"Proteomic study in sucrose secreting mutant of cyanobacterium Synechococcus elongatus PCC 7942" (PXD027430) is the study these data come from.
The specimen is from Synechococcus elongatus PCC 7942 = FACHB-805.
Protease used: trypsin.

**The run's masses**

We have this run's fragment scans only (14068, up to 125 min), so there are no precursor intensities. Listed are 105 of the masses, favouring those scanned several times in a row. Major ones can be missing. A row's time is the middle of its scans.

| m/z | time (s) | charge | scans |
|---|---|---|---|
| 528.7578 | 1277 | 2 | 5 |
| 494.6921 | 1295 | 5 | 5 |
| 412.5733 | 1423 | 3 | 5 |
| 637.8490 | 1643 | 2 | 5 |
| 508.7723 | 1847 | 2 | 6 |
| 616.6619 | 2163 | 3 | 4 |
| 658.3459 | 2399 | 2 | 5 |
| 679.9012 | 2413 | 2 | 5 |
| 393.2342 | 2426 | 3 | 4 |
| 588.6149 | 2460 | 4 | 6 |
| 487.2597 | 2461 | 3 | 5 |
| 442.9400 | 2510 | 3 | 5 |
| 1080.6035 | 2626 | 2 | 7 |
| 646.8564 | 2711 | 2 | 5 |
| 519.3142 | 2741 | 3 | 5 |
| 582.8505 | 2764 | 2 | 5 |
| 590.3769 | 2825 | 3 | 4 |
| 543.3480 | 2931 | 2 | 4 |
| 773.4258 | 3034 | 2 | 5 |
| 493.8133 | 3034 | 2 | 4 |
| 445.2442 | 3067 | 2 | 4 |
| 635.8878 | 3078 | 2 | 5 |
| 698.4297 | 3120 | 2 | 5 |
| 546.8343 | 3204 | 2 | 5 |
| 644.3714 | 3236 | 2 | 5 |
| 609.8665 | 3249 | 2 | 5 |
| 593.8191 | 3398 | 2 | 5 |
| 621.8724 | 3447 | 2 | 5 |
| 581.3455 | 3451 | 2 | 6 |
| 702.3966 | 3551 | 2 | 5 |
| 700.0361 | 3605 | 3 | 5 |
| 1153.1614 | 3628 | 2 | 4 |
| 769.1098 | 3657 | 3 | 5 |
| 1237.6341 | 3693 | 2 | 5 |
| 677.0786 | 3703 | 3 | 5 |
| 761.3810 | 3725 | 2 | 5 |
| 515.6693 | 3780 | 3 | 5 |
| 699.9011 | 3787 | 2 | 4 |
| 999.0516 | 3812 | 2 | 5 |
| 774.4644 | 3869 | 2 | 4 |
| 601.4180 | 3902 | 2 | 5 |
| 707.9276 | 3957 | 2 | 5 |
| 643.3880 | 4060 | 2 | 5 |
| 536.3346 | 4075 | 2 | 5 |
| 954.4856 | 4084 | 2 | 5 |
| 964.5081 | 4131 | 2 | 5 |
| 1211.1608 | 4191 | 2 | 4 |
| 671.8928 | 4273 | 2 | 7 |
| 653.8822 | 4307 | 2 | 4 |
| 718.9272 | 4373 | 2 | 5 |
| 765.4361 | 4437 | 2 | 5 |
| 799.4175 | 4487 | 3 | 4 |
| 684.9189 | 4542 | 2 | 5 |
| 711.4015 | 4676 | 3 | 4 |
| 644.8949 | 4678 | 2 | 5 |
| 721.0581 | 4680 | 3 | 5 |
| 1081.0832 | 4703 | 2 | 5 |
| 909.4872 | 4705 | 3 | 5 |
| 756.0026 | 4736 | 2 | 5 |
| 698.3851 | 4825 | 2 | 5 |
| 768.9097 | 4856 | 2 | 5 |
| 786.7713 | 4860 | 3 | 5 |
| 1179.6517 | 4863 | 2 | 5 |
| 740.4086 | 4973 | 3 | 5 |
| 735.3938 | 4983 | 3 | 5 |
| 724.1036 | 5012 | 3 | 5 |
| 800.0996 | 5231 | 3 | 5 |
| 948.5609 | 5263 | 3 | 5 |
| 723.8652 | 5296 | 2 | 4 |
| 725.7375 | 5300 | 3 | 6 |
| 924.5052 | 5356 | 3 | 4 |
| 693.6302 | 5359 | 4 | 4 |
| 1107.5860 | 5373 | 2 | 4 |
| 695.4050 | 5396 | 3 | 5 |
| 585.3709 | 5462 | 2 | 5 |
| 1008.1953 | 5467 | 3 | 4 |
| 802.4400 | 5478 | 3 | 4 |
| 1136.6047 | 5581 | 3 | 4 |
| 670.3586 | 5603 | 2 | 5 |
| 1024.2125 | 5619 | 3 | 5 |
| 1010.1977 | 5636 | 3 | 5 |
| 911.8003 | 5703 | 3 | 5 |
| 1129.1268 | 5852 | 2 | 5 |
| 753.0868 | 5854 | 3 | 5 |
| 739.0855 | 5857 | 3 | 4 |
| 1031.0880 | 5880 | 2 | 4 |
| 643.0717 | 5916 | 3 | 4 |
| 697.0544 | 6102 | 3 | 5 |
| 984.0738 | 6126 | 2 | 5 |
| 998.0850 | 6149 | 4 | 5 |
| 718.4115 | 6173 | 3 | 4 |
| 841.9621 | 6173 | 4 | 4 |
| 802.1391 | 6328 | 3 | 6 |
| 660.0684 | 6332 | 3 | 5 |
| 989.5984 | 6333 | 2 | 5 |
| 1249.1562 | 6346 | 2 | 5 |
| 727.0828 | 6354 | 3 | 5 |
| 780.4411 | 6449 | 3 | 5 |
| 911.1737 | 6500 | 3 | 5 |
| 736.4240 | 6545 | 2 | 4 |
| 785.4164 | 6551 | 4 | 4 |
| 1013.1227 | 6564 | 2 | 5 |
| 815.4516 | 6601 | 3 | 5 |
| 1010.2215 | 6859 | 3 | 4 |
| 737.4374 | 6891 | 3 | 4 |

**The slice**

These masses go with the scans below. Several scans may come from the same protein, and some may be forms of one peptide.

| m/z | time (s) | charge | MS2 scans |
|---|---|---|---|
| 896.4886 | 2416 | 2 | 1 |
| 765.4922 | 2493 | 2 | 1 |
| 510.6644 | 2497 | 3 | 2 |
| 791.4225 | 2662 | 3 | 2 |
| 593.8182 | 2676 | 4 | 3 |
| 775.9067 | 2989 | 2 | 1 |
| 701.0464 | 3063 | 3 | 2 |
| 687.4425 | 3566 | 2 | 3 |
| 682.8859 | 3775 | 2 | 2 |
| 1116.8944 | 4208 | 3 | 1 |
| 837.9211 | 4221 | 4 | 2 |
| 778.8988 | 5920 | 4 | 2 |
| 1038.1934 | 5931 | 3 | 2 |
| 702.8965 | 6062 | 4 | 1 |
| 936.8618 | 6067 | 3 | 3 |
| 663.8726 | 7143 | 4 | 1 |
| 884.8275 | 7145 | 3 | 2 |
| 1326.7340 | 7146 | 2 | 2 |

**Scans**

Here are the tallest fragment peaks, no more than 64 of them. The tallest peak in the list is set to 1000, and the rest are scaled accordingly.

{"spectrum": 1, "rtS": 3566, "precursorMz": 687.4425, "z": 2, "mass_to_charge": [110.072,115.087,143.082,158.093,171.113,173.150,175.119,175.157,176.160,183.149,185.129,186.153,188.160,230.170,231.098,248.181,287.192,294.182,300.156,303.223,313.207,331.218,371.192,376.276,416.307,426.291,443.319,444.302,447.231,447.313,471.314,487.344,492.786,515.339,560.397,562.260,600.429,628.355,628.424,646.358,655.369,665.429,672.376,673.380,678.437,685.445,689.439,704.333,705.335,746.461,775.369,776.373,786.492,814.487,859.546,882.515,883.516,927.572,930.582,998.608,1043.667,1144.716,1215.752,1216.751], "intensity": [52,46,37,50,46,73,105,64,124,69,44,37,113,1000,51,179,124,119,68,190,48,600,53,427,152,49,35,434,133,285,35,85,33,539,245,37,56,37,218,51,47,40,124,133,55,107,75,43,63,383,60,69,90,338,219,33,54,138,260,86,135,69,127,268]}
Assigned peaks: y1 +K(tmt) at 376.276; y2 +A at 447.313; y3 +L at 560.397; y4 +E at 689.439; y5 +G at 746.461; y6 +L at 859.546; y7 +A at 930.582; y8 +I at 1043.667; b1 +(tmt)-T at 331.218; b2 +I at 444.302; b3 +A at 515.339; b4 +L at 628.424; b5 +G at 685.445; b6 +E at 814.487; b7 +L at 927.572; b8 +A at 998.608; b2-H2O at 426.291; a1 at 303.223; a2 at 416.307; a3 at 487.344; a4 at 600.429; a6 at 786.492; p-H2O++ at 678.437; int LG at 171.113; int IA at 185.129; int LGE at 300.156; int ALGE at 371.192; intact tag at 230.170
Matches:
#1 (tmt)-TIALGELAK(tmt): 99%

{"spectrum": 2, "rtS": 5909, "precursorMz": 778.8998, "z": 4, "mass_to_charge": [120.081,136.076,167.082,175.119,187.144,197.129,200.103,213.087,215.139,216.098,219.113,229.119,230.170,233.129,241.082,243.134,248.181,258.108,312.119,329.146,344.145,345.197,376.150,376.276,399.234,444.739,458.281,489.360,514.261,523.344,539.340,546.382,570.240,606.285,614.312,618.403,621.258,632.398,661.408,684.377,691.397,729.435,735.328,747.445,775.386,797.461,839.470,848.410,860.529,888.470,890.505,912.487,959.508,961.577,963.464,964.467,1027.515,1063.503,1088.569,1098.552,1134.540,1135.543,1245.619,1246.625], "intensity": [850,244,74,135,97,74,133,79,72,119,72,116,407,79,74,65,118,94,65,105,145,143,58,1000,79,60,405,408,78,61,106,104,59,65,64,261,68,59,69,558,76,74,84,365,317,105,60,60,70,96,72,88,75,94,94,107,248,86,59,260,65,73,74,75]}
Assigned peaks: y1 +K(tmt) at 376.276; y2 +L at 489.360; y3 +E at 618.403; y4 +E at 747.445; y5 +I at 860.529; y6 +T at 961.577; b1 +(tmt)-D at 345.197; b2 +L at 458.281; b4 +PE at 684.377; b5 +L at 797.461; b6 +D at 912.487; b7 +D at 1027.515; b8 +A at 1098.552; b9 +F at 1245.619; y4-H2O at 729.435; int TI-CO at 187.144; int TI-H2O at 197.129; int AQ at 200.103; int TI at 215.139; int SQ at 216.098; int AF at 219.113; int LD at 229.119; int EL at 243.134; int QE at 258.108; int AQE at 329.146; int LDD at 344.145; int PELDD at 570.240; imm(F) at 120.081; imm(Y) at 136.076; intact tag at 230.170; b9 isotope at 1246.625
Matches:
#1 (tmt)-DLPELDDAFAQEASQYETIEELK(tmt): 99%

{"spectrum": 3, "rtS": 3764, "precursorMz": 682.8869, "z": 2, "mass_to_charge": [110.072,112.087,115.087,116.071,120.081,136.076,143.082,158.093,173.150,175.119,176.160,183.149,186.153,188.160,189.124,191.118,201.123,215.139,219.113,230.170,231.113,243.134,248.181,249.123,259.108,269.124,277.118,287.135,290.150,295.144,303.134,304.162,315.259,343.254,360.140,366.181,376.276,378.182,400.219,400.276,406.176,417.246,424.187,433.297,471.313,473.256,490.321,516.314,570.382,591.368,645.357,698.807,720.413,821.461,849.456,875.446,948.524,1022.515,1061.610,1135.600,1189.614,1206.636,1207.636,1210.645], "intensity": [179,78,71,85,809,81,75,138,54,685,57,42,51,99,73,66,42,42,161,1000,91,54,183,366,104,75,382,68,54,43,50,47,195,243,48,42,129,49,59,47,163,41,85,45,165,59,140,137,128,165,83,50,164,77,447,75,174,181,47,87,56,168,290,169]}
Assigned peaks: y1 +R at 175.119; y2 +E at 304.162; y3 +L at 417.246; y4 +V at 516.314; y5 +E at 645.357; y7 +TE at 875.446; y8 +F at 1022.515; b1 +(tmt)-L at 343.254; b2 +F at 490.321; b3 +T at 591.368; b4 +E at 720.413; b5 +E at 849.456; b6 +V at 948.524; b7 +L at 1061.610; y1-NH3 at 158.093; y2-NH3 at 287.135; y3-NH3 at 400.219; a1 at 315.259; a5 at 821.461; int LE-CO at 215.139; int FT-H2O at 231.113; int LE at 243.134; int FT at 249.123; int TEE at 360.140; imm(R-NH3) at 112.087; imm(F) at 120.081; intact tag at 230.170
Matches:
#1 (tmt)-LFTEEVLER: 99%

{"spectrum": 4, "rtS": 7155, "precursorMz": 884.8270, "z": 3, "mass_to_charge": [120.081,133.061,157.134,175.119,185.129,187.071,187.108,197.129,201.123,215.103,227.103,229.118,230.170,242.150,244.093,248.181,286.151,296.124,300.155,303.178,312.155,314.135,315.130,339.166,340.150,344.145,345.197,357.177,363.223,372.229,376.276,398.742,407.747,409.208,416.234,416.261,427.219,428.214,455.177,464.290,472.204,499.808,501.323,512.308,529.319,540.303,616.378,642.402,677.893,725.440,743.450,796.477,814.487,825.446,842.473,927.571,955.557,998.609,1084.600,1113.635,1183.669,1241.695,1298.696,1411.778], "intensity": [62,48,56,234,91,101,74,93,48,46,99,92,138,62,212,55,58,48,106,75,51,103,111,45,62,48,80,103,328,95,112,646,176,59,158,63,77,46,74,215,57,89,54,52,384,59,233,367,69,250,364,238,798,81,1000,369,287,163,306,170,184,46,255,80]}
Assigned peaks: y1 +R at 175.119; y2 +Q at 303.178; y3 +L at 416.261; y5 +SL at 616.378; y7 +PE at 842.473; y8 +I at 955.557; y9 +E at 1084.600; y10 +V at 1183.669; y11 +D at 1298.696; y12 +L at 1411.778; b1 +(tmt)-D at 345.197; b2 +A at 416.234; b3 +I at 529.319; b4 +L at 642.402; b5 +T at 743.450; b6 +A at 814.487; b7 +L at 927.571; b8 +A at 998.609; b9 +D at 1113.635; b10 +Q at 1241.695; y2-NH3 at 286.151; y7-NH3 at 825.446; b5-H2O at 725.440; b6-H2O at 796.477; a3 at 501.323; int AI-CO at 157.134; int AI at 185.129; int AD at 187.071; int DV-CO at 187.108; int SL at 201.123; int DV at 215.103; int PE at 227.103; int LD at 229.118; int QL at 242.150; int DQ at 244.093; int PES-H2O at 296.124; int LAD at 300.155; int PES at 314.135; int ADQ at 315.130; int DVE at 344.145; int DQL at 357.177; int IPES at 427.219; int LADQ at 428.214; int DQLD at 472.204; int PESLL at 540.303; intact tag at 230.170
Matches:
#1 (tmt)-DAILTALADQLDVEIPESLLQR: 99%

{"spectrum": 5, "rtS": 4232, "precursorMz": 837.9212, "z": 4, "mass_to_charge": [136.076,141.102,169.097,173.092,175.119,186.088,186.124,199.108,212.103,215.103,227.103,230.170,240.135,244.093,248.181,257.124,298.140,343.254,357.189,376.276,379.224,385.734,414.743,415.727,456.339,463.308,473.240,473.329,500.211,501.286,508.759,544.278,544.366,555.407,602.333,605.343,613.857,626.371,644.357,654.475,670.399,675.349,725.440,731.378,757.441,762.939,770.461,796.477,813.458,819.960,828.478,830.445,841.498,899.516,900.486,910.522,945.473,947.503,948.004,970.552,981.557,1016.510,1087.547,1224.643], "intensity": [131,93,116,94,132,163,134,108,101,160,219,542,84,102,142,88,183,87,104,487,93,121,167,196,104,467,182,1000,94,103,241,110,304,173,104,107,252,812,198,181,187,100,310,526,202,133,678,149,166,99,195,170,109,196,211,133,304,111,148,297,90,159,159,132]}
Assigned peaks: y1 +K(tmt) at 376.276; y2 +P at 473.329; y3 +A at 544.366; y5 +PE at 770.461; y5++ at 385.734; y6 +A at 841.498; b3 +(tmt)-AAE at 501.286; b4 +T at 602.333; b5 +E at 731.378; b6 +V at 830.445; b7 +D at 945.473; b8 +A at 1016.510; b9 +A at 1087.547; int EAP at 298.140; intact tag at 230.170
Matches:
#1 (tmt)-AAETEVDAASATVETTATETAEEAPEAPK(tmt): 90%

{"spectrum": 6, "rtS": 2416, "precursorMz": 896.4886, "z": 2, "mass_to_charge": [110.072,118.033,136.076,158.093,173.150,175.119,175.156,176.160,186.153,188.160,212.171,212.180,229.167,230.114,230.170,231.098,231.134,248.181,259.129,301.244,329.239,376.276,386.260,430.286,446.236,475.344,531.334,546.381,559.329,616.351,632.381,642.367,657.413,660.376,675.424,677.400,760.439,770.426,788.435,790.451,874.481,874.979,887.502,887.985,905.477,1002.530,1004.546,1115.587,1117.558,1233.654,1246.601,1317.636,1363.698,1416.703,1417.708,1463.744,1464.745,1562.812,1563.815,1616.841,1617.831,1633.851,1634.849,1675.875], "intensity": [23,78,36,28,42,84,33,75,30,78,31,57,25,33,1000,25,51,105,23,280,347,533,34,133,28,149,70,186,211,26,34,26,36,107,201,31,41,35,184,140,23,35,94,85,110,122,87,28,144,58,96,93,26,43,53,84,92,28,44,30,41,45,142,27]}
Assigned peaks: y1 +K(tmt) at 376.276; y2 +V at 475.344; y3 +A at 546.381; y4 +E at 675.424; y5 +D at 790.451; y6 +D at 905.477; y7 +V at 1004.546; y9 +TQ at 1233.654; y11 +TE at 1463.744; b1 +(tmt)-V at 329.239; b2 +T at 430.286; b3 +E at 559.329; b4 +T at 660.376; b5 +Q at 788.435; b6 +V at 887.502; b7 +D at 1002.530; b8 +D at 1117.558; b9 +E at 1246.601; b10 +A at 1317.636; b11 +V at 1416.703; y4-H2O at 657.413; y8-NH3 at 1115.587; b4-H2O at 642.367; b5-H2O at 770.426; a1 at 301.244; a3 at 531.334; a4 at 632.381; a5 at 760.439; p-NH3++ at 887.985; int TQ at 230.114; int TE at 231.098; intact tag at 230.170; b11 isotope at 1417.708; y11 isotope at 1464.745
Matches:
#1 (tmt)-VTETQVDDEAVK(tmt): 99%

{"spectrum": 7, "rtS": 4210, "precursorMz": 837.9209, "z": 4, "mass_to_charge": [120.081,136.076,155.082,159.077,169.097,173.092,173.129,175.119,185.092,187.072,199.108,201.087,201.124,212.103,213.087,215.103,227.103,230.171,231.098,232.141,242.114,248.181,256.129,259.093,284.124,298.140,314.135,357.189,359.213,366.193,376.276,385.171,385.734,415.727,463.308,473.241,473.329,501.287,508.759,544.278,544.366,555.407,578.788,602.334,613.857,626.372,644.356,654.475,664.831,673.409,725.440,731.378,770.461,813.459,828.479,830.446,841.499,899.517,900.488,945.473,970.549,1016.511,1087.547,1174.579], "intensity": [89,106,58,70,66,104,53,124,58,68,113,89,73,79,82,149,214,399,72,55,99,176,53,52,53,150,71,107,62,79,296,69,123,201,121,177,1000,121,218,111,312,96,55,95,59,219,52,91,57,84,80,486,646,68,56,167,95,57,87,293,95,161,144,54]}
The same precursor as scan 5 and at about the same time. Recurring here: scan 5's b8, b9, y1, y2, y3, y5, y5++ and y6.
Assigned peaks: y1 +K(tmt) at 376.276; y2 +P at 473.329; y3 +A at 544.366; y4 +E at 673.409; y5 +P at 770.461; y5++ at 385.734; y6 +A at 841.499; y7 +E at 970.549; b3 +(tmt)-AAE at 501.287; b4 +T at 602.334; b5 +E at 731.378; b6 +V at 830.446; b7 +D at 945.473; b8 +A at 1016.511; b9 +A at 1087.547; b10 +S at 1174.579; int AT-H2O at 155.082; int AS at 159.077; int AP at 169.097; int AT at 173.092; int TV-CO at 173.129; int DA at 187.072; int PE-CO at 199.108; int AE at 201.087; int TV at 201.124; int ET-H2O at 213.087; int VD at 215.103; int PE at 227.103; int ET at 231.098; int EE at 259.093; int EAP at 298.140; intact tag at 230.171
Matches:
#1 (tmt)-AAETEVDAASATVETTATETAEEAPEAPK(tmt): 99%

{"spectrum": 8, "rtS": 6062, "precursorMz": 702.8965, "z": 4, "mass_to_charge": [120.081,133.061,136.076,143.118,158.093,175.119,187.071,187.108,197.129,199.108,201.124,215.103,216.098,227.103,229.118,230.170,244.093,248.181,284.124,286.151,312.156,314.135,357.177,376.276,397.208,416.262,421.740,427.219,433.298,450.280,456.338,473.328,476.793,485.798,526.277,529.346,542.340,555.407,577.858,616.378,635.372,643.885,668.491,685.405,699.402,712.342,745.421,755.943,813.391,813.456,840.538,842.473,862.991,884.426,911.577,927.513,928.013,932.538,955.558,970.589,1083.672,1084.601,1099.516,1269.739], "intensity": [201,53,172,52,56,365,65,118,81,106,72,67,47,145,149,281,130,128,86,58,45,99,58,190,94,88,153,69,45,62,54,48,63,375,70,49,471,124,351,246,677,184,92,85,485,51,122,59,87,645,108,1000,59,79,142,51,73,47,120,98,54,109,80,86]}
Compared with scan 4, the neutral mass is about 156.10 Da heavier. Shared peaks include scan 4's y1, y3, y5, y7, y8 and y9. Shifted by that mass: that scan's b6 to 970.589 (b7 here), b7 to 1083.672 (b8 here), b9 to 1269.739 (b10 here).
Assigned peaks: y1 +R at 175.119; y3 +LQ at 416.262; y4 +L at 529.346; y5 +S at 616.378; y6 +E at 745.421; y7 +P at 842.473; y7++ at 421.740; y8 +I at 955.558; y9 +E at 1084.601; b6++ at 450.280; b7 +A at 970.589; b7++ at 485.798; b8 +L at 1083.672; b8++ at 542.340; b9++ +A at 577.858; b10 +D at 1269.739; b10++ at 635.372; b11++ +Q at 699.402; b12++ +L at 755.943; b13++ +D at 813.456; b14++ +V at 862.991; b15++ +E at 927.513; y1-NH3 at 158.093; y2-NH3 at 286.151; b7-H2O++ at 476.793; int DA at 187.071; int DV-CO at 187.108; int PE-CO at 199.108; int SL at 201.124; int DV at 215.103; int DQ-CO at 216.098; int PE at 227.103; int LD at 229.118; int DQ at 244.093; int PES at 314.135; int DQL at 357.177; int IPES at 427.219; intact tag at 230.170; b15++ isotope at 928.013
Matches:
#1 (tmt)-RDAILTALADQLDVEIPESLLQR: 99%

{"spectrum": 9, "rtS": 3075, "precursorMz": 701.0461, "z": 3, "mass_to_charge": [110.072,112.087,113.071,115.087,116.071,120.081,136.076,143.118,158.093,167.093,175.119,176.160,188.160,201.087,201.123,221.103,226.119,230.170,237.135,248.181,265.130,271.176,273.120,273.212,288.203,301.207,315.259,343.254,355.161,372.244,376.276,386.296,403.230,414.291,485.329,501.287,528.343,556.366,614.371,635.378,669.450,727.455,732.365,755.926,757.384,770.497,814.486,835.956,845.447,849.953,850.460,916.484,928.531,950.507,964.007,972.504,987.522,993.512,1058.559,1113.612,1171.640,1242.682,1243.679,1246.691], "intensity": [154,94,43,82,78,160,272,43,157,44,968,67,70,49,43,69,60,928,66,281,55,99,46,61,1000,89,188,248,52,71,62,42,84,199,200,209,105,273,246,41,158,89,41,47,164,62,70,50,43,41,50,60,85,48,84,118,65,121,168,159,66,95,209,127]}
Assigned peaks: y1 +R at 175.119; y3 +ID at 403.230; y6 +PQE at 757.384; b1 +(tmt)-A at 301.207; b2 +A at 372.244; b3 +E at 501.287; b4 +L at 614.371; b5 +L at 727.455; b6 +S at 814.486; b7 +N at 928.531; b13++ at 849.953; b15++ +ID at 964.007; y1-NH3 at 158.093; y2-NH3 at 273.120; y8-NH3 at 993.512; a1 at 273.212; int PQE at 355.161; imm(R-NH3) at 112.087; imm(Y) at 136.076; intact tag at 230.170; b13++ isotope at 850.460
Matches:
#1 (tmt)-AAELLSNYPRPQEIDR: 99%
Probable second peptide in the scan: (tmt)-LAAALTNNDLR (2+, m/z 700.91): y2 at 288.203; b2 at 414.291; b3 at 485.329; b4 at 556.366; b5 at 669.450; y6 at 732.365; b6 at 770.497; y7 at 845.447; y8 at 916.484; y9 at 987.522; y10 at 1058.559; b9 at 1113.612

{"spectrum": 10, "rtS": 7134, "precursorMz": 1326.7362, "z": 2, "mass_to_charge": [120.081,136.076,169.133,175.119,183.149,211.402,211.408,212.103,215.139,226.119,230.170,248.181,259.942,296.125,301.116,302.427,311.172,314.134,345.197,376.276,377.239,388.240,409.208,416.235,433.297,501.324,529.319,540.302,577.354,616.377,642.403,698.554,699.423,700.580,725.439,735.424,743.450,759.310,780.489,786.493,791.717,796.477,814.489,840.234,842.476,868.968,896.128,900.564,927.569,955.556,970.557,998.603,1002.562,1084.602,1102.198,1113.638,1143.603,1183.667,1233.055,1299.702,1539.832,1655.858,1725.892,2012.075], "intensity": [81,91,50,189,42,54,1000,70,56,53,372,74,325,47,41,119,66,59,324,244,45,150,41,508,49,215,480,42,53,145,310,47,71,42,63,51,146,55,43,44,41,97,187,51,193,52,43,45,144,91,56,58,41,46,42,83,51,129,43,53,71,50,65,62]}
Same neutral mass as scan 4, at another charge and at about the same time. The peaks in common include that scan's b8, b9, y1, y5, y7, y8, y9 and y10.
Assigned peaks: y1 +R at 175.119; y5 at 616.377; y7 +PE at 842.476; y8 +I at 955.556; y9 +E at 1084.602; y10 +V at 1183.667; y13 +QLD at 1539.832; y15 +AD at 1725.892; b1 +(tmt)-D at 345.197; b2 +A at 416.235; b3 +I at 529.319; b4 +L at 642.403; b5 +T at 743.450; b6 +A at 814.489; b7 +L at 927.569; b8 +A at 998.603; b9 +D at 1113.638; b5-H2O at 725.439; b6-H2O at 796.477; a2 at 388.240; a3 at 501.324; a6 at 786.493; int LT at 215.139; int PES-H2O at 296.125; int PES at 314.134; int PESLL at 540.302; intact tag at 230.170
Matches:
#1 (tmt)-DAILTALADQLDVEIPESLLQR: 99%

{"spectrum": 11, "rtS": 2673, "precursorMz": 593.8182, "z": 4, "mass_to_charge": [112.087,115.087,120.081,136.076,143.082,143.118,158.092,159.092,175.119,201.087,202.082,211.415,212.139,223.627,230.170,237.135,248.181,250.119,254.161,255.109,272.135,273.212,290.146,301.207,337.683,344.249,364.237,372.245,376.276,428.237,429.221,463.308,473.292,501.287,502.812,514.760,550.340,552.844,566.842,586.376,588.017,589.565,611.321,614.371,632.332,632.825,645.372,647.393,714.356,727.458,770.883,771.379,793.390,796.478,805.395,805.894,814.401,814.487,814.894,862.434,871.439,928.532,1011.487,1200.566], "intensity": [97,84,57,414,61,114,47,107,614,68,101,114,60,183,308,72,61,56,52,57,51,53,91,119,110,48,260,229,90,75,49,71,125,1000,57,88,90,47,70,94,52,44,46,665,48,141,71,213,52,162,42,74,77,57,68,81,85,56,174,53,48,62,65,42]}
Compared with scan 9, this peptide measures about 271.13 Da heavier. Shared peaks include scan 9's b1, b2, b3, b4, b5, b6, b7 and y1.
Assigned peaks: y1 +R at 175.119; y2 +D at 290.146; y3++ +R at 223.627; y5++ +ID at 337.683; y8++ +PQE at 514.760; b1 +(tmt)-A at 301.207; b2 +A at 372.245; b3 +E at 501.287; b4 +L at 614.371; b5 +L at 727.458; b6 +S at 814.487; b7 +N at 928.532; y1-NH3 at 158.092; y2-H2O at 272.135; y3-H2O at 428.237; y3-NH3 at 429.221; y8-NH3 at 1011.487; y10-H2O++ at 632.332; y10-NH3++ at 632.825; y11-NH3++ at 714.356; y12-H2O++ at 770.883; y12-NH3++ at 771.379; y13-H2O++ at 814.401; y13-NH3++ at 814.894; y14-NH3++ at 871.439; b6-H2O at 796.478; a1 at 273.212; a2 at 344.249; a3 at 473.292; a4 at 586.376; p-NH3++++ at 589.565; int AE at 201.087; int SN at 202.082; int PR at 254.161; imm(R-NH3) at 112.087; imm(Y) at 136.076; intact tag at 230.170
Matches:
#1 (tmt)-AAELLSNYPRPQEIDRDR: 99%

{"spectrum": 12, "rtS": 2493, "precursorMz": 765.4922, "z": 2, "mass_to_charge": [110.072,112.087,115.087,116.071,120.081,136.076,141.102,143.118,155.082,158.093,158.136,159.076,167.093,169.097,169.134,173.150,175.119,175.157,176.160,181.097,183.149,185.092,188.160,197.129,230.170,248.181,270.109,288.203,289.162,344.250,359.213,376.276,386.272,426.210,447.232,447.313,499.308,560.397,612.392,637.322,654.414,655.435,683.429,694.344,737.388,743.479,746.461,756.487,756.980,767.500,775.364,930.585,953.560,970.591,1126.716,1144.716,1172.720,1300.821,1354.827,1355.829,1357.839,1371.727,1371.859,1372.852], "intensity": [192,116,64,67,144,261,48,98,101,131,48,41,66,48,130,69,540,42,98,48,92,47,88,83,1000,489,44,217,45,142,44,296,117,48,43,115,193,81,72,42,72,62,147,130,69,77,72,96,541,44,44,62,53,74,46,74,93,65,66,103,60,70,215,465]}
Relative to scan 1, the neutral mass is about 156.10 Da heavier. Recurring here: that scan's y1, y2, y3, y5 and y7. Shifted by that mass: that scan's b6 to 970.591 (b7 here).
Assigned peaks: y1 +K(tmt) at 376.276; y2 +A at 447.313; y3 +L at 560.397; y5 +GE at 746.461; y7 +AL at 930.585; y9 +TI at 1144.716; b1 +(tmt)-R at 386.272; b7 at 970.591; b4-NH3 at 654.414; b5-NH3 at 767.500; b7-NH3 at 953.560; p-H2O++ at 756.487; p-NH3++ at 756.980; imm(R-NH3) at 112.087; intact tag at 230.170
Matches:
#1 (tmt)-RTIALGELAK(tmt): 99%

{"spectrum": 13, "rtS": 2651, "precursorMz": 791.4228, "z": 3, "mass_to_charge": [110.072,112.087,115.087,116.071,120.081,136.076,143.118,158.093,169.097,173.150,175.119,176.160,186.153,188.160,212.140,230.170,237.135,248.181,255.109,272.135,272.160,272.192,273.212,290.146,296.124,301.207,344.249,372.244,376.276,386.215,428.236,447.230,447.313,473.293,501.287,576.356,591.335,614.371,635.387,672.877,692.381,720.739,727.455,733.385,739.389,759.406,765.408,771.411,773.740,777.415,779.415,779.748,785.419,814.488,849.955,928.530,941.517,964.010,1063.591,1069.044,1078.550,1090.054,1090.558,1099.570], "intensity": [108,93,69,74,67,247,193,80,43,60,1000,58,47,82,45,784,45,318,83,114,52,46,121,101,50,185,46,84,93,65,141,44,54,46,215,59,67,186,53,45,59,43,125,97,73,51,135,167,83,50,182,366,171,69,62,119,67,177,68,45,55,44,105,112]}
The same neutral mass as scan 11, in a different charge state and at about the same time. Shared peaks include scan 11's b2, b3, b4, b5, b6, b7, y1 and y2.
Assigned peaks: y1 +R at 175.119; y2 +D at 290.146; b1 +(tmt)-A at 301.207; b2 +A at 372.244; b3 +E at 501.287; b4 +L at 614.371; b5 +L at 727.455; b6 +S at 814.488; b7 +N at 928.530; b10++ +YPR at 672.877; b13++ +PQE at 849.955; b15++ +ID at 964.010; b17++ +RD at 1099.570; y1-NH3 at 158.093; y2-H2O at 272.135; y3-H2O at 428.236; b17-H2O++ at 1090.558; a1 at 273.212; a2 at 344.249; a3 at 473.293; imm(R-NH3) at 112.087; imm(Y) at 136.076; intact tag at 230.170
Matches:
#1 (tmt)-AAELLSNYPRPQEIDRDR: 99%

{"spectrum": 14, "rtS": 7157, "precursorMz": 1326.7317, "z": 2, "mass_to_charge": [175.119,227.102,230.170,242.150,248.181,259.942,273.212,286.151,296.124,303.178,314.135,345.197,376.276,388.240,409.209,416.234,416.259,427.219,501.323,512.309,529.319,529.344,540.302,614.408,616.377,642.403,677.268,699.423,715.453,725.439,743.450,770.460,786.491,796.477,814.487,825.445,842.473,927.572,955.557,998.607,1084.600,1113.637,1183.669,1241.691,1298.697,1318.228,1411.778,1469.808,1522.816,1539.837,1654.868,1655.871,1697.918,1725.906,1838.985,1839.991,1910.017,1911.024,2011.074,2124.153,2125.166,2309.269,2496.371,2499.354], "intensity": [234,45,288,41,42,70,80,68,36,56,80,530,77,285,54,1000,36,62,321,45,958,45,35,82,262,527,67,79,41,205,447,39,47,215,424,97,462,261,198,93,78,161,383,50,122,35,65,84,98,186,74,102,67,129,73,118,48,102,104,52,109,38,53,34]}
The same precursor as scan 10 and at about the same time. The peaks in common include scan 10's y1, y5, y7, y8, y9, y10, y13 and y15.
Assigned peaks: y1 +R at 175.119; y2 +Q at 303.178; y3 +L at 416.259; y4 +L at 529.344; y5 +S at 616.377; y7 +PE at 842.473; y8 +I at 955.557; y9 +E at 1084.600; y10 +V at 1183.669; y11 +D at 1298.697; y12 +L at 1411.778; y13 +Q at 1539.837; y14 +D at 1654.868; y15 +A at 1725.906; y16 +L at 1838.985; y17 +A at 1910.017; y18 +T at 2011.074; b1 +(tmt)-D at 345.197; b2 +A at 416.234; b3 +I at 529.319; b4 +L at 642.403; b5 +T at 743.450; b6 +A at 814.487; b7 +L at 927.572; b8 +A at 998.607; b9 +D at 1113.637; b10 +Q at 1241.691; b12 +LD at 1469.808; b14 +VE at 1697.918; y2-NH3 at 286.151; y7-NH3 at 825.445; y13-NH3 at 1522.816; b5-H2O at 725.439; b6-H2O at 796.477; a2 at 388.240; a3 at 501.323; a4 at 614.408; a5 at 715.453; a6 at 786.491; p-NH3++ at 1318.228; int PE at 227.102; int QL at 242.150; int PES-H2O at 296.124; int PES at 314.135; int IPES at 427.219; int PESLL at 540.302; intact tag at 230.170; y14 isotope at 1655.871; y16 isotope at 1839.991; y17 isotope at 1911.024
Matches:
#1 (tmt)-DAILTALADQLDVEIPESLLQR: 99%

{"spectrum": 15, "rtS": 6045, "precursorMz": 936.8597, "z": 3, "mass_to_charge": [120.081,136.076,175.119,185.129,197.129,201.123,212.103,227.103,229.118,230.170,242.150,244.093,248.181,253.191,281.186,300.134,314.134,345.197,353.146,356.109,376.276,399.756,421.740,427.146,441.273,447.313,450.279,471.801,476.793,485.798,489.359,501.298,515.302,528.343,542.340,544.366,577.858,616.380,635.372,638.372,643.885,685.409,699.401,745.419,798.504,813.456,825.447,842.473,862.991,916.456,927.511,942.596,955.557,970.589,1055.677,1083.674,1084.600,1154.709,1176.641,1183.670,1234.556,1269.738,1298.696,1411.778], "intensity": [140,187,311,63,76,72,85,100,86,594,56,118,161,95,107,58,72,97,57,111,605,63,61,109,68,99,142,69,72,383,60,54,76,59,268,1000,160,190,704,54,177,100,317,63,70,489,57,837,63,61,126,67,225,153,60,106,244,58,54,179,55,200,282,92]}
The same neutral mass as scan 8, in a different charge state and at about the same time. Recurring here: scan 8's b15++, y1, y5, y6, y7, y7++, y8 and y9.
Assigned peaks: y1 +R at 175.119; y5 at 616.380; y6 +E at 745.419; y7 +P at 842.473; y7++ at 421.740; y8 +I at 955.557; y9 +E at 1084.600; y10 +V at 1183.670; y11 +D at 1298.696; y12 +L at 1411.778; b2 +(tmt)-RD at 501.298; b5 +AIL at 798.504; b5++ at 399.756; b6++ +T at 450.279; b7 +A at 970.589; b7++ at 485.798; b8 +L at 1083.674; b8++ at 542.340; b9 +A at 1154.709; b9++ at 577.858; b10 +D at 1269.738; b10++ at 635.372; b11++ +Q at 699.401; b13++ +LD at 813.456; b14++ +V at 862.991; b15++ +E at 927.511; y7-NH3 at 825.447; b2-H2O++ at 242.150; b6-H2O++ at 441.273; b7-H2O++ at 476.793; a7 at 942.596; a8 at 1055.677; int AI at 185.129; int SL at 201.123; int PE at 227.103; int LD at 229.118; int DQ at 244.093; int PES at 314.134; intact tag at 230.170
Matches:
#1 (tmt)-RDAILTALADQLDVEIPESLLQR: 99%

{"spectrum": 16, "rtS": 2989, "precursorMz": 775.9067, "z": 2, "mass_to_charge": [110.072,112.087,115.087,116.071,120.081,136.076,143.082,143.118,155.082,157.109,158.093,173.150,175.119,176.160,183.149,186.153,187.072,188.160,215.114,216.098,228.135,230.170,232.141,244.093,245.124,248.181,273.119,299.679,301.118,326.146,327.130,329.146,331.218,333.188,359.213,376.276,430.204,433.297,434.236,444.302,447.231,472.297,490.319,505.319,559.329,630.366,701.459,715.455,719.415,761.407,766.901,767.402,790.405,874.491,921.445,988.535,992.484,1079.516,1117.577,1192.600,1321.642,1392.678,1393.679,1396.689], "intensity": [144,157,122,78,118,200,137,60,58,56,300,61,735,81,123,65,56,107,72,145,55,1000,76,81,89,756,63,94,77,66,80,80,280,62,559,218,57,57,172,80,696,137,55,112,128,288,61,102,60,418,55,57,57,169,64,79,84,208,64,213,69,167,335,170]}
Assigned peaks: y1 +R at 175.119; y3 +AS at 333.188; y4 +T at 434.236; y7 +INE at 790.405; y8 +M at 921.445; y9 +A at 992.484; y10 +S at 1079.516; y11 +I at 1192.600; b1 +(tmt)-E at 359.213; b2 +I at 472.297; b3 +S at 559.329; b4 +A at 630.366; b5 +M at 761.407; b6 +I at 874.491; b7 +N at 988.535; b8 +E at 1117.577; y1-H2O at 157.109; y1-NH3 at 158.093; y2-NH3 at 245.124; a1 at 331.218; a2 at 444.302; p-H2O++ at 766.901; int NE-CO at 216.098; int IN at 228.135; int NE at 244.093; imm(R-NH3) at 112.087; intact tag at 230.170; p-H2O++ isotope at 767.402
Matches:
#1 (tmt)-EISAMINETASR: 99%

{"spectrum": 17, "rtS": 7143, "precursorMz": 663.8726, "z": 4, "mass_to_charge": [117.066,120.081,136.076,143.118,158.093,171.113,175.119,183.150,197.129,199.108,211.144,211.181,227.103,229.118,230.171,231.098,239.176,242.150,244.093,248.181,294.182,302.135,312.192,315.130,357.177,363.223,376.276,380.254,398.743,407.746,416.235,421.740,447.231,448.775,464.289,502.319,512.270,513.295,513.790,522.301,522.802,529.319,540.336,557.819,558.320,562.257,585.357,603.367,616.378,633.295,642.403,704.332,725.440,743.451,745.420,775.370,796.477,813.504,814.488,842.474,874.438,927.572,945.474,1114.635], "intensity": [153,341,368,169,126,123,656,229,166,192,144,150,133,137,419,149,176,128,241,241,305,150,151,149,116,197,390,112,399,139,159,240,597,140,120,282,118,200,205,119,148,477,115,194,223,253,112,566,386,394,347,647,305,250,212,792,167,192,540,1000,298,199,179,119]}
Same neutral mass as scan 4, at another charge and at about the same time. Shared peaks include scan 4's b3, b4, b5, b6, b7, y1, y5 and y7.
Assigned peaks: y1 +R at 175.119; y5 at 616.378; y6 +E at 745.420; y7 +P at 842.474; y7++ at 421.740; b2 +(tmt)-DA at 416.235; b3 +I at 529.319; b4 +L at 642.403; b5 +T at 743.451; b6 +A at 814.488; b7 +L at 927.572; y1-NH3 at 158.093; b5-H2O at 725.440; b6-H2O at 796.477; int ADQ at 315.130; int DQL at 357.177; intact tag at 230.171
Matches:
#1 (tmt)-DAILTALADQLDVEIPESLLQR: 90%

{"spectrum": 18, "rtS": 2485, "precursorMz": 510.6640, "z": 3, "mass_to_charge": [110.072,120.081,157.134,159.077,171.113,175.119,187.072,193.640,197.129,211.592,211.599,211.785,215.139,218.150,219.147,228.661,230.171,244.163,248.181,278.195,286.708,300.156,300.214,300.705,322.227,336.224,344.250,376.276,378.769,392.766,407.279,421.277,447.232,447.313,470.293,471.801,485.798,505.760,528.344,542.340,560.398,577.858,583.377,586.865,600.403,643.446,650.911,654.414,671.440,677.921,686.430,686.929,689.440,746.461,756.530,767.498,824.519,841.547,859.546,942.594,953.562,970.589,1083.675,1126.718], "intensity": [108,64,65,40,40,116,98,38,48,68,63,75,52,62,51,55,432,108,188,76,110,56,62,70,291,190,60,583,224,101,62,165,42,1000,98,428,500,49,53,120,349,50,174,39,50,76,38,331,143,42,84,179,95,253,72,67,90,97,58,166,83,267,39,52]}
The same neutral mass as scan 12, at another charge and at about the same time. The peaks in common include scan 12's b7, y1, y2, y3 and y5.
Assigned peaks: y1 +K(tmt) at 376.276; y2 +A at 447.313; y3 +L at 560.398; y4 +E at 689.440; y5 +G at 746.461; y6 +L at 859.546; b1++ +(tmt)-R at 193.640; b2++ +T at 244.163; b3 +I at 600.403; b3++ at 300.705; b4 +A at 671.440; b4++ at 336.224; b5++ +L at 392.766; b6 +G at 841.547; b6++ at 421.277; b7 +E at 970.589; b7++ at 485.798; b8 +L at 1083.675; b8++ at 542.340; b9++ +A at 577.858; b2-NH3 at 470.293; b3-NH3 at 583.377; b4-NH3 at 654.414; b5-NH3 at 767.498; b6-NH3 at 824.519; b7-NH3 at 953.562; a4 at 643.446; a7 at 942.594; int GE-CO at 159.077; int LG at 171.113; int GE at 187.072; int TI-H2O at 197.129; int TI at 215.139; int LGE at 300.156; intact tag at 230.171
Matches:
#1 (tmt)-RTIALGELAK(tmt): 99%

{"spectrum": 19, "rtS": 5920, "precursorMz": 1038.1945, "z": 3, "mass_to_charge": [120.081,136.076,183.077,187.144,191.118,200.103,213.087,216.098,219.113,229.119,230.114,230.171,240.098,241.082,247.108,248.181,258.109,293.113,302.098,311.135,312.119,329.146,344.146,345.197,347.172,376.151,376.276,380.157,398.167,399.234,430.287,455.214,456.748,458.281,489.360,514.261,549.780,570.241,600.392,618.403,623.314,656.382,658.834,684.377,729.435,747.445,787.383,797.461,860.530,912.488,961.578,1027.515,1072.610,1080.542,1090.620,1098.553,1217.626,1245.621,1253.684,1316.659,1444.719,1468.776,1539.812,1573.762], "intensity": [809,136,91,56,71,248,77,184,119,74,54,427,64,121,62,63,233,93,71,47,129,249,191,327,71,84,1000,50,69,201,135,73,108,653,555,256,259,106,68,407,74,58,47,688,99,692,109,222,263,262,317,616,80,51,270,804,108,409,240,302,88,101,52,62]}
Same neutral mass as scan 2, at another charge and at about the same time. Shared peaks include that scan's b8, b9, y1, y2, y3, y4, y5 and y6.
Assigned peaks: y1 +K(tmt) at 376.276; y2 +L at 489.360; y3 +E at 618.403; y4 +E at 747.445; y5 +I at 860.530; y6 +T at 961.578; y7 +E at 1090.620; y8 +Y at 1253.684; y10 +SQ at 1468.776; y11 +A at 1539.812; b1 +(tmt)-D at 345.197; b2 +L at 458.281; b4 +PE at 684.377; b5 +L at 797.461; b6 +D at 912.488; b7 +D at 1027.515; b8 +A at 1098.553; b9 +F at 1245.621; b10 +A at 1316.659; b11 +Q at 1444.719; b12 +E at 1573.762; y3-H2O at 600.392; y4-H2O at 729.435; y7-H2O at 1072.610; b8-H2O at 1080.542; a2 at 430.287; a4 at 656.382; a9 at 1217.626; int AF-CO at 191.118; int AQ at 200.103; int SQ at 216.098; int AF at 219.113; int LD at 229.119; int QE-CO at 230.114; int QE-H2O at 240.098; int QE at 258.109; int YE at 293.113; int DDA at 302.098; int AQE-H2O at 311.135; int AQE at 329.146; int LDD at 344.146; int FAQ at 347.172; int PELD at 455.214; int PELDD at 570.241; imm(F) at 120.081; imm(Y) at 136.076; intact tag at 230.171
Matches:
#1 (tmt)-DLPELDDAFAQEASQYETIEELK(tmt): 99%

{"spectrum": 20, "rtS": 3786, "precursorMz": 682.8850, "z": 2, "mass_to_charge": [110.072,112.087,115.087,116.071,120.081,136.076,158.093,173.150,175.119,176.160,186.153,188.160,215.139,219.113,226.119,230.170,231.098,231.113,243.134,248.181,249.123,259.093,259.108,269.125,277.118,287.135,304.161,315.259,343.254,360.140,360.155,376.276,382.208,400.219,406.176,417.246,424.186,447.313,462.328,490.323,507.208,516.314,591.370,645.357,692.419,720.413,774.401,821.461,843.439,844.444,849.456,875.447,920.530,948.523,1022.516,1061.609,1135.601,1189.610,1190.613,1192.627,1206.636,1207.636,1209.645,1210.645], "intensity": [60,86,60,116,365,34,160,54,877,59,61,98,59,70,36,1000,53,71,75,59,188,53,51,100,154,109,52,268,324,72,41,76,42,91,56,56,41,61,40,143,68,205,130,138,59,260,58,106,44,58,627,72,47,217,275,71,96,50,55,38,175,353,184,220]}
The same precursor as scan 3 and at about the same time. Recurring here: that scan's b7, y1, y2, y3, y4, y5, y7 and y8.
Assigned peaks: y1 +R at 175.119; y2 +E at 304.161; y3 +L at 417.246; y4 +V at 516.314; y5 +E at 645.357; y6 +E at 774.401; y7 +T at 875.447; y8 +F at 1022.516; b1 +(tmt)-L at 343.254; b2 +F at 490.323; b3 +T at 591.370; b4 +E at 720.413; b5 +E at 849.456; b6 +V at 948.523; b7 +L at 1061.609; y1-NH3 at 158.093; y2-NH3 at 287.135; y3-NH3 at 400.219; a1 at 315.259; a2 at 462.328; a4 at 692.419; a5 at 821.461; a6 at 920.530; int LE-CO at 215.139; int TE at 231.098; int FT-H2O at 231.113; int LE at 243.134; int FT at 249.123; int EE at 259.093; int TEE at 360.140; int FTEE at 507.208; imm(R-NH3) at 112.087; imm(F) at 120.081; intact tag at 230.170
Matches:
#1 (tmt)-LFTEEVLER: 99%

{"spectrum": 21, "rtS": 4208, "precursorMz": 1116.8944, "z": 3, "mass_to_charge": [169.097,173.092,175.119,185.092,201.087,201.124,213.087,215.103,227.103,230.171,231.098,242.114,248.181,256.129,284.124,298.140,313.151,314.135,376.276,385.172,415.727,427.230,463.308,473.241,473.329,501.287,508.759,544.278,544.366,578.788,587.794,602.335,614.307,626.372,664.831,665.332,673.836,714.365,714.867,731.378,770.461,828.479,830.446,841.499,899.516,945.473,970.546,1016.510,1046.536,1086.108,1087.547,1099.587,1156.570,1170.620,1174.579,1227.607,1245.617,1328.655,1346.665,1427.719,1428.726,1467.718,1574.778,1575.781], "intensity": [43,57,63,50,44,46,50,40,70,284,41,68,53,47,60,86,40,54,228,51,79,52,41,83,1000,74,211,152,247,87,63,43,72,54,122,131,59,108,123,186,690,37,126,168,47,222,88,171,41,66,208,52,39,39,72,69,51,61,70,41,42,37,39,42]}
The same neutral mass as scan 5, in a different charge state and at about the same time. Shared peaks include scan 5's b7, b8, b9, y1, y2, y3, y5 and y6.
Assigned peaks: y1 +K(tmt) at 376.276; y2 +P at 473.329; y3 +A at 544.366; y5 +PE at 770.461; y6 +A at 841.499; y7 +E at 970.546; y8 +E at 1099.587; y9 +A at 1170.620; b3 +(tmt)-AAE at 501.287; b4 +T at 602.335; b5 +E at 731.378; b6 +V at 830.446; b7 +D at 945.473; b8 +A at 1016.510; b9 +A at 1087.547; b10 +S at 1174.579; b11 +A at 1245.617; b12 +T at 1346.665; b14 +VE at 1574.778; b10-H2O at 1156.570; b11-H2O at 1227.607; b12-H2O at 1328.655; b13-H2O at 1427.719; int AP at 169.097; int AT at 173.092; int AE at 201.087; int TV at 201.124; int ET-H2O at 213.087; int VD at 215.103; int PE at 227.103; int ET at 231.098; int EAP at 298.140; intact tag at 230.171; b13-H2O isotope at 1428.726; b14 isotope at 1575.781
Matches:
#1 (tmt)-AAETEVDAASATVETTATETAEEAPEAPK(tmt): 99%

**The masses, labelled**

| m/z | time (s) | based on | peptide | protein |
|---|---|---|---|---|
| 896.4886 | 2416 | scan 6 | (tmt)-VTETQVDDEAVK(tmt) | tig |
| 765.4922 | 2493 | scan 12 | (tmt)-RTIALGELAK(tmt) | tig |
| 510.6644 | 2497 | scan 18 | (tmt)-RTIALGELAK(tmt) | tig |
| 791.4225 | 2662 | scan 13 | (tmt)-AAELLSNYPRPQEIDRDR | tig |
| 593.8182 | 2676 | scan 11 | (tmt)-AAELLSNYPRPQEIDRDR | tig |
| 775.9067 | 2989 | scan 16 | (tmt)-EISAMINETASR | tig |
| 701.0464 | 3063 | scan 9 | (tmt)-AAELLSNYPRPQEIDR | tig |
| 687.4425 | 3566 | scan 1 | (tmt)-TIALGELAK(tmt) | tig |
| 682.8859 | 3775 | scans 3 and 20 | (tmt)-LFTEEVLER | tig |
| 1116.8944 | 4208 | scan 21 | (tmt)-AAETEVDAASATVETTATETAEEAPEAPK(tmt) | tig |
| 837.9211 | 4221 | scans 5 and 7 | (tmt)-AAETEVDAASATVETTATETAEEAPEAPK(tmt) | tig |
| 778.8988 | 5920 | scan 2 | (tmt)-DLPELDDAFAQEASQYETIEELK(tmt) | tig |
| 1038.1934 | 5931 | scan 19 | (tmt)-DLPELDDAFAQEASQYETIEELK(tmt) | tig |
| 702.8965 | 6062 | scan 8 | (tmt)-RDAILTALADQLDVEIPESLLQR | tig |
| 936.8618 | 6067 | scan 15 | (tmt)-RDAILTALADQLDVEIPESLLQR | tig |
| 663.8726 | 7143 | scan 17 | (tmt)-DAILTALADQLDVEIPESLLQR | tig |
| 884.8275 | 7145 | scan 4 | (tmt)-DAILTALADQLDVEIPESLLQR | tig |
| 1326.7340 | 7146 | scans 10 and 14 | (tmt)-DAILTALADQLDVEIPESLLQR | tig |

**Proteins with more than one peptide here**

- Scans 1, 2, 3, 4, 5, 6, 7, 8, 9, 10, 11, 12, 13, 14, 15, 16, 17, 18, 19, 20 and 21: 11 peptides of Trigger factor (tig, Q935Z3). These scans cover residues 256-278, 298-332, 343-351, 366-387, 390-407 and 438-466 of its 474 residues.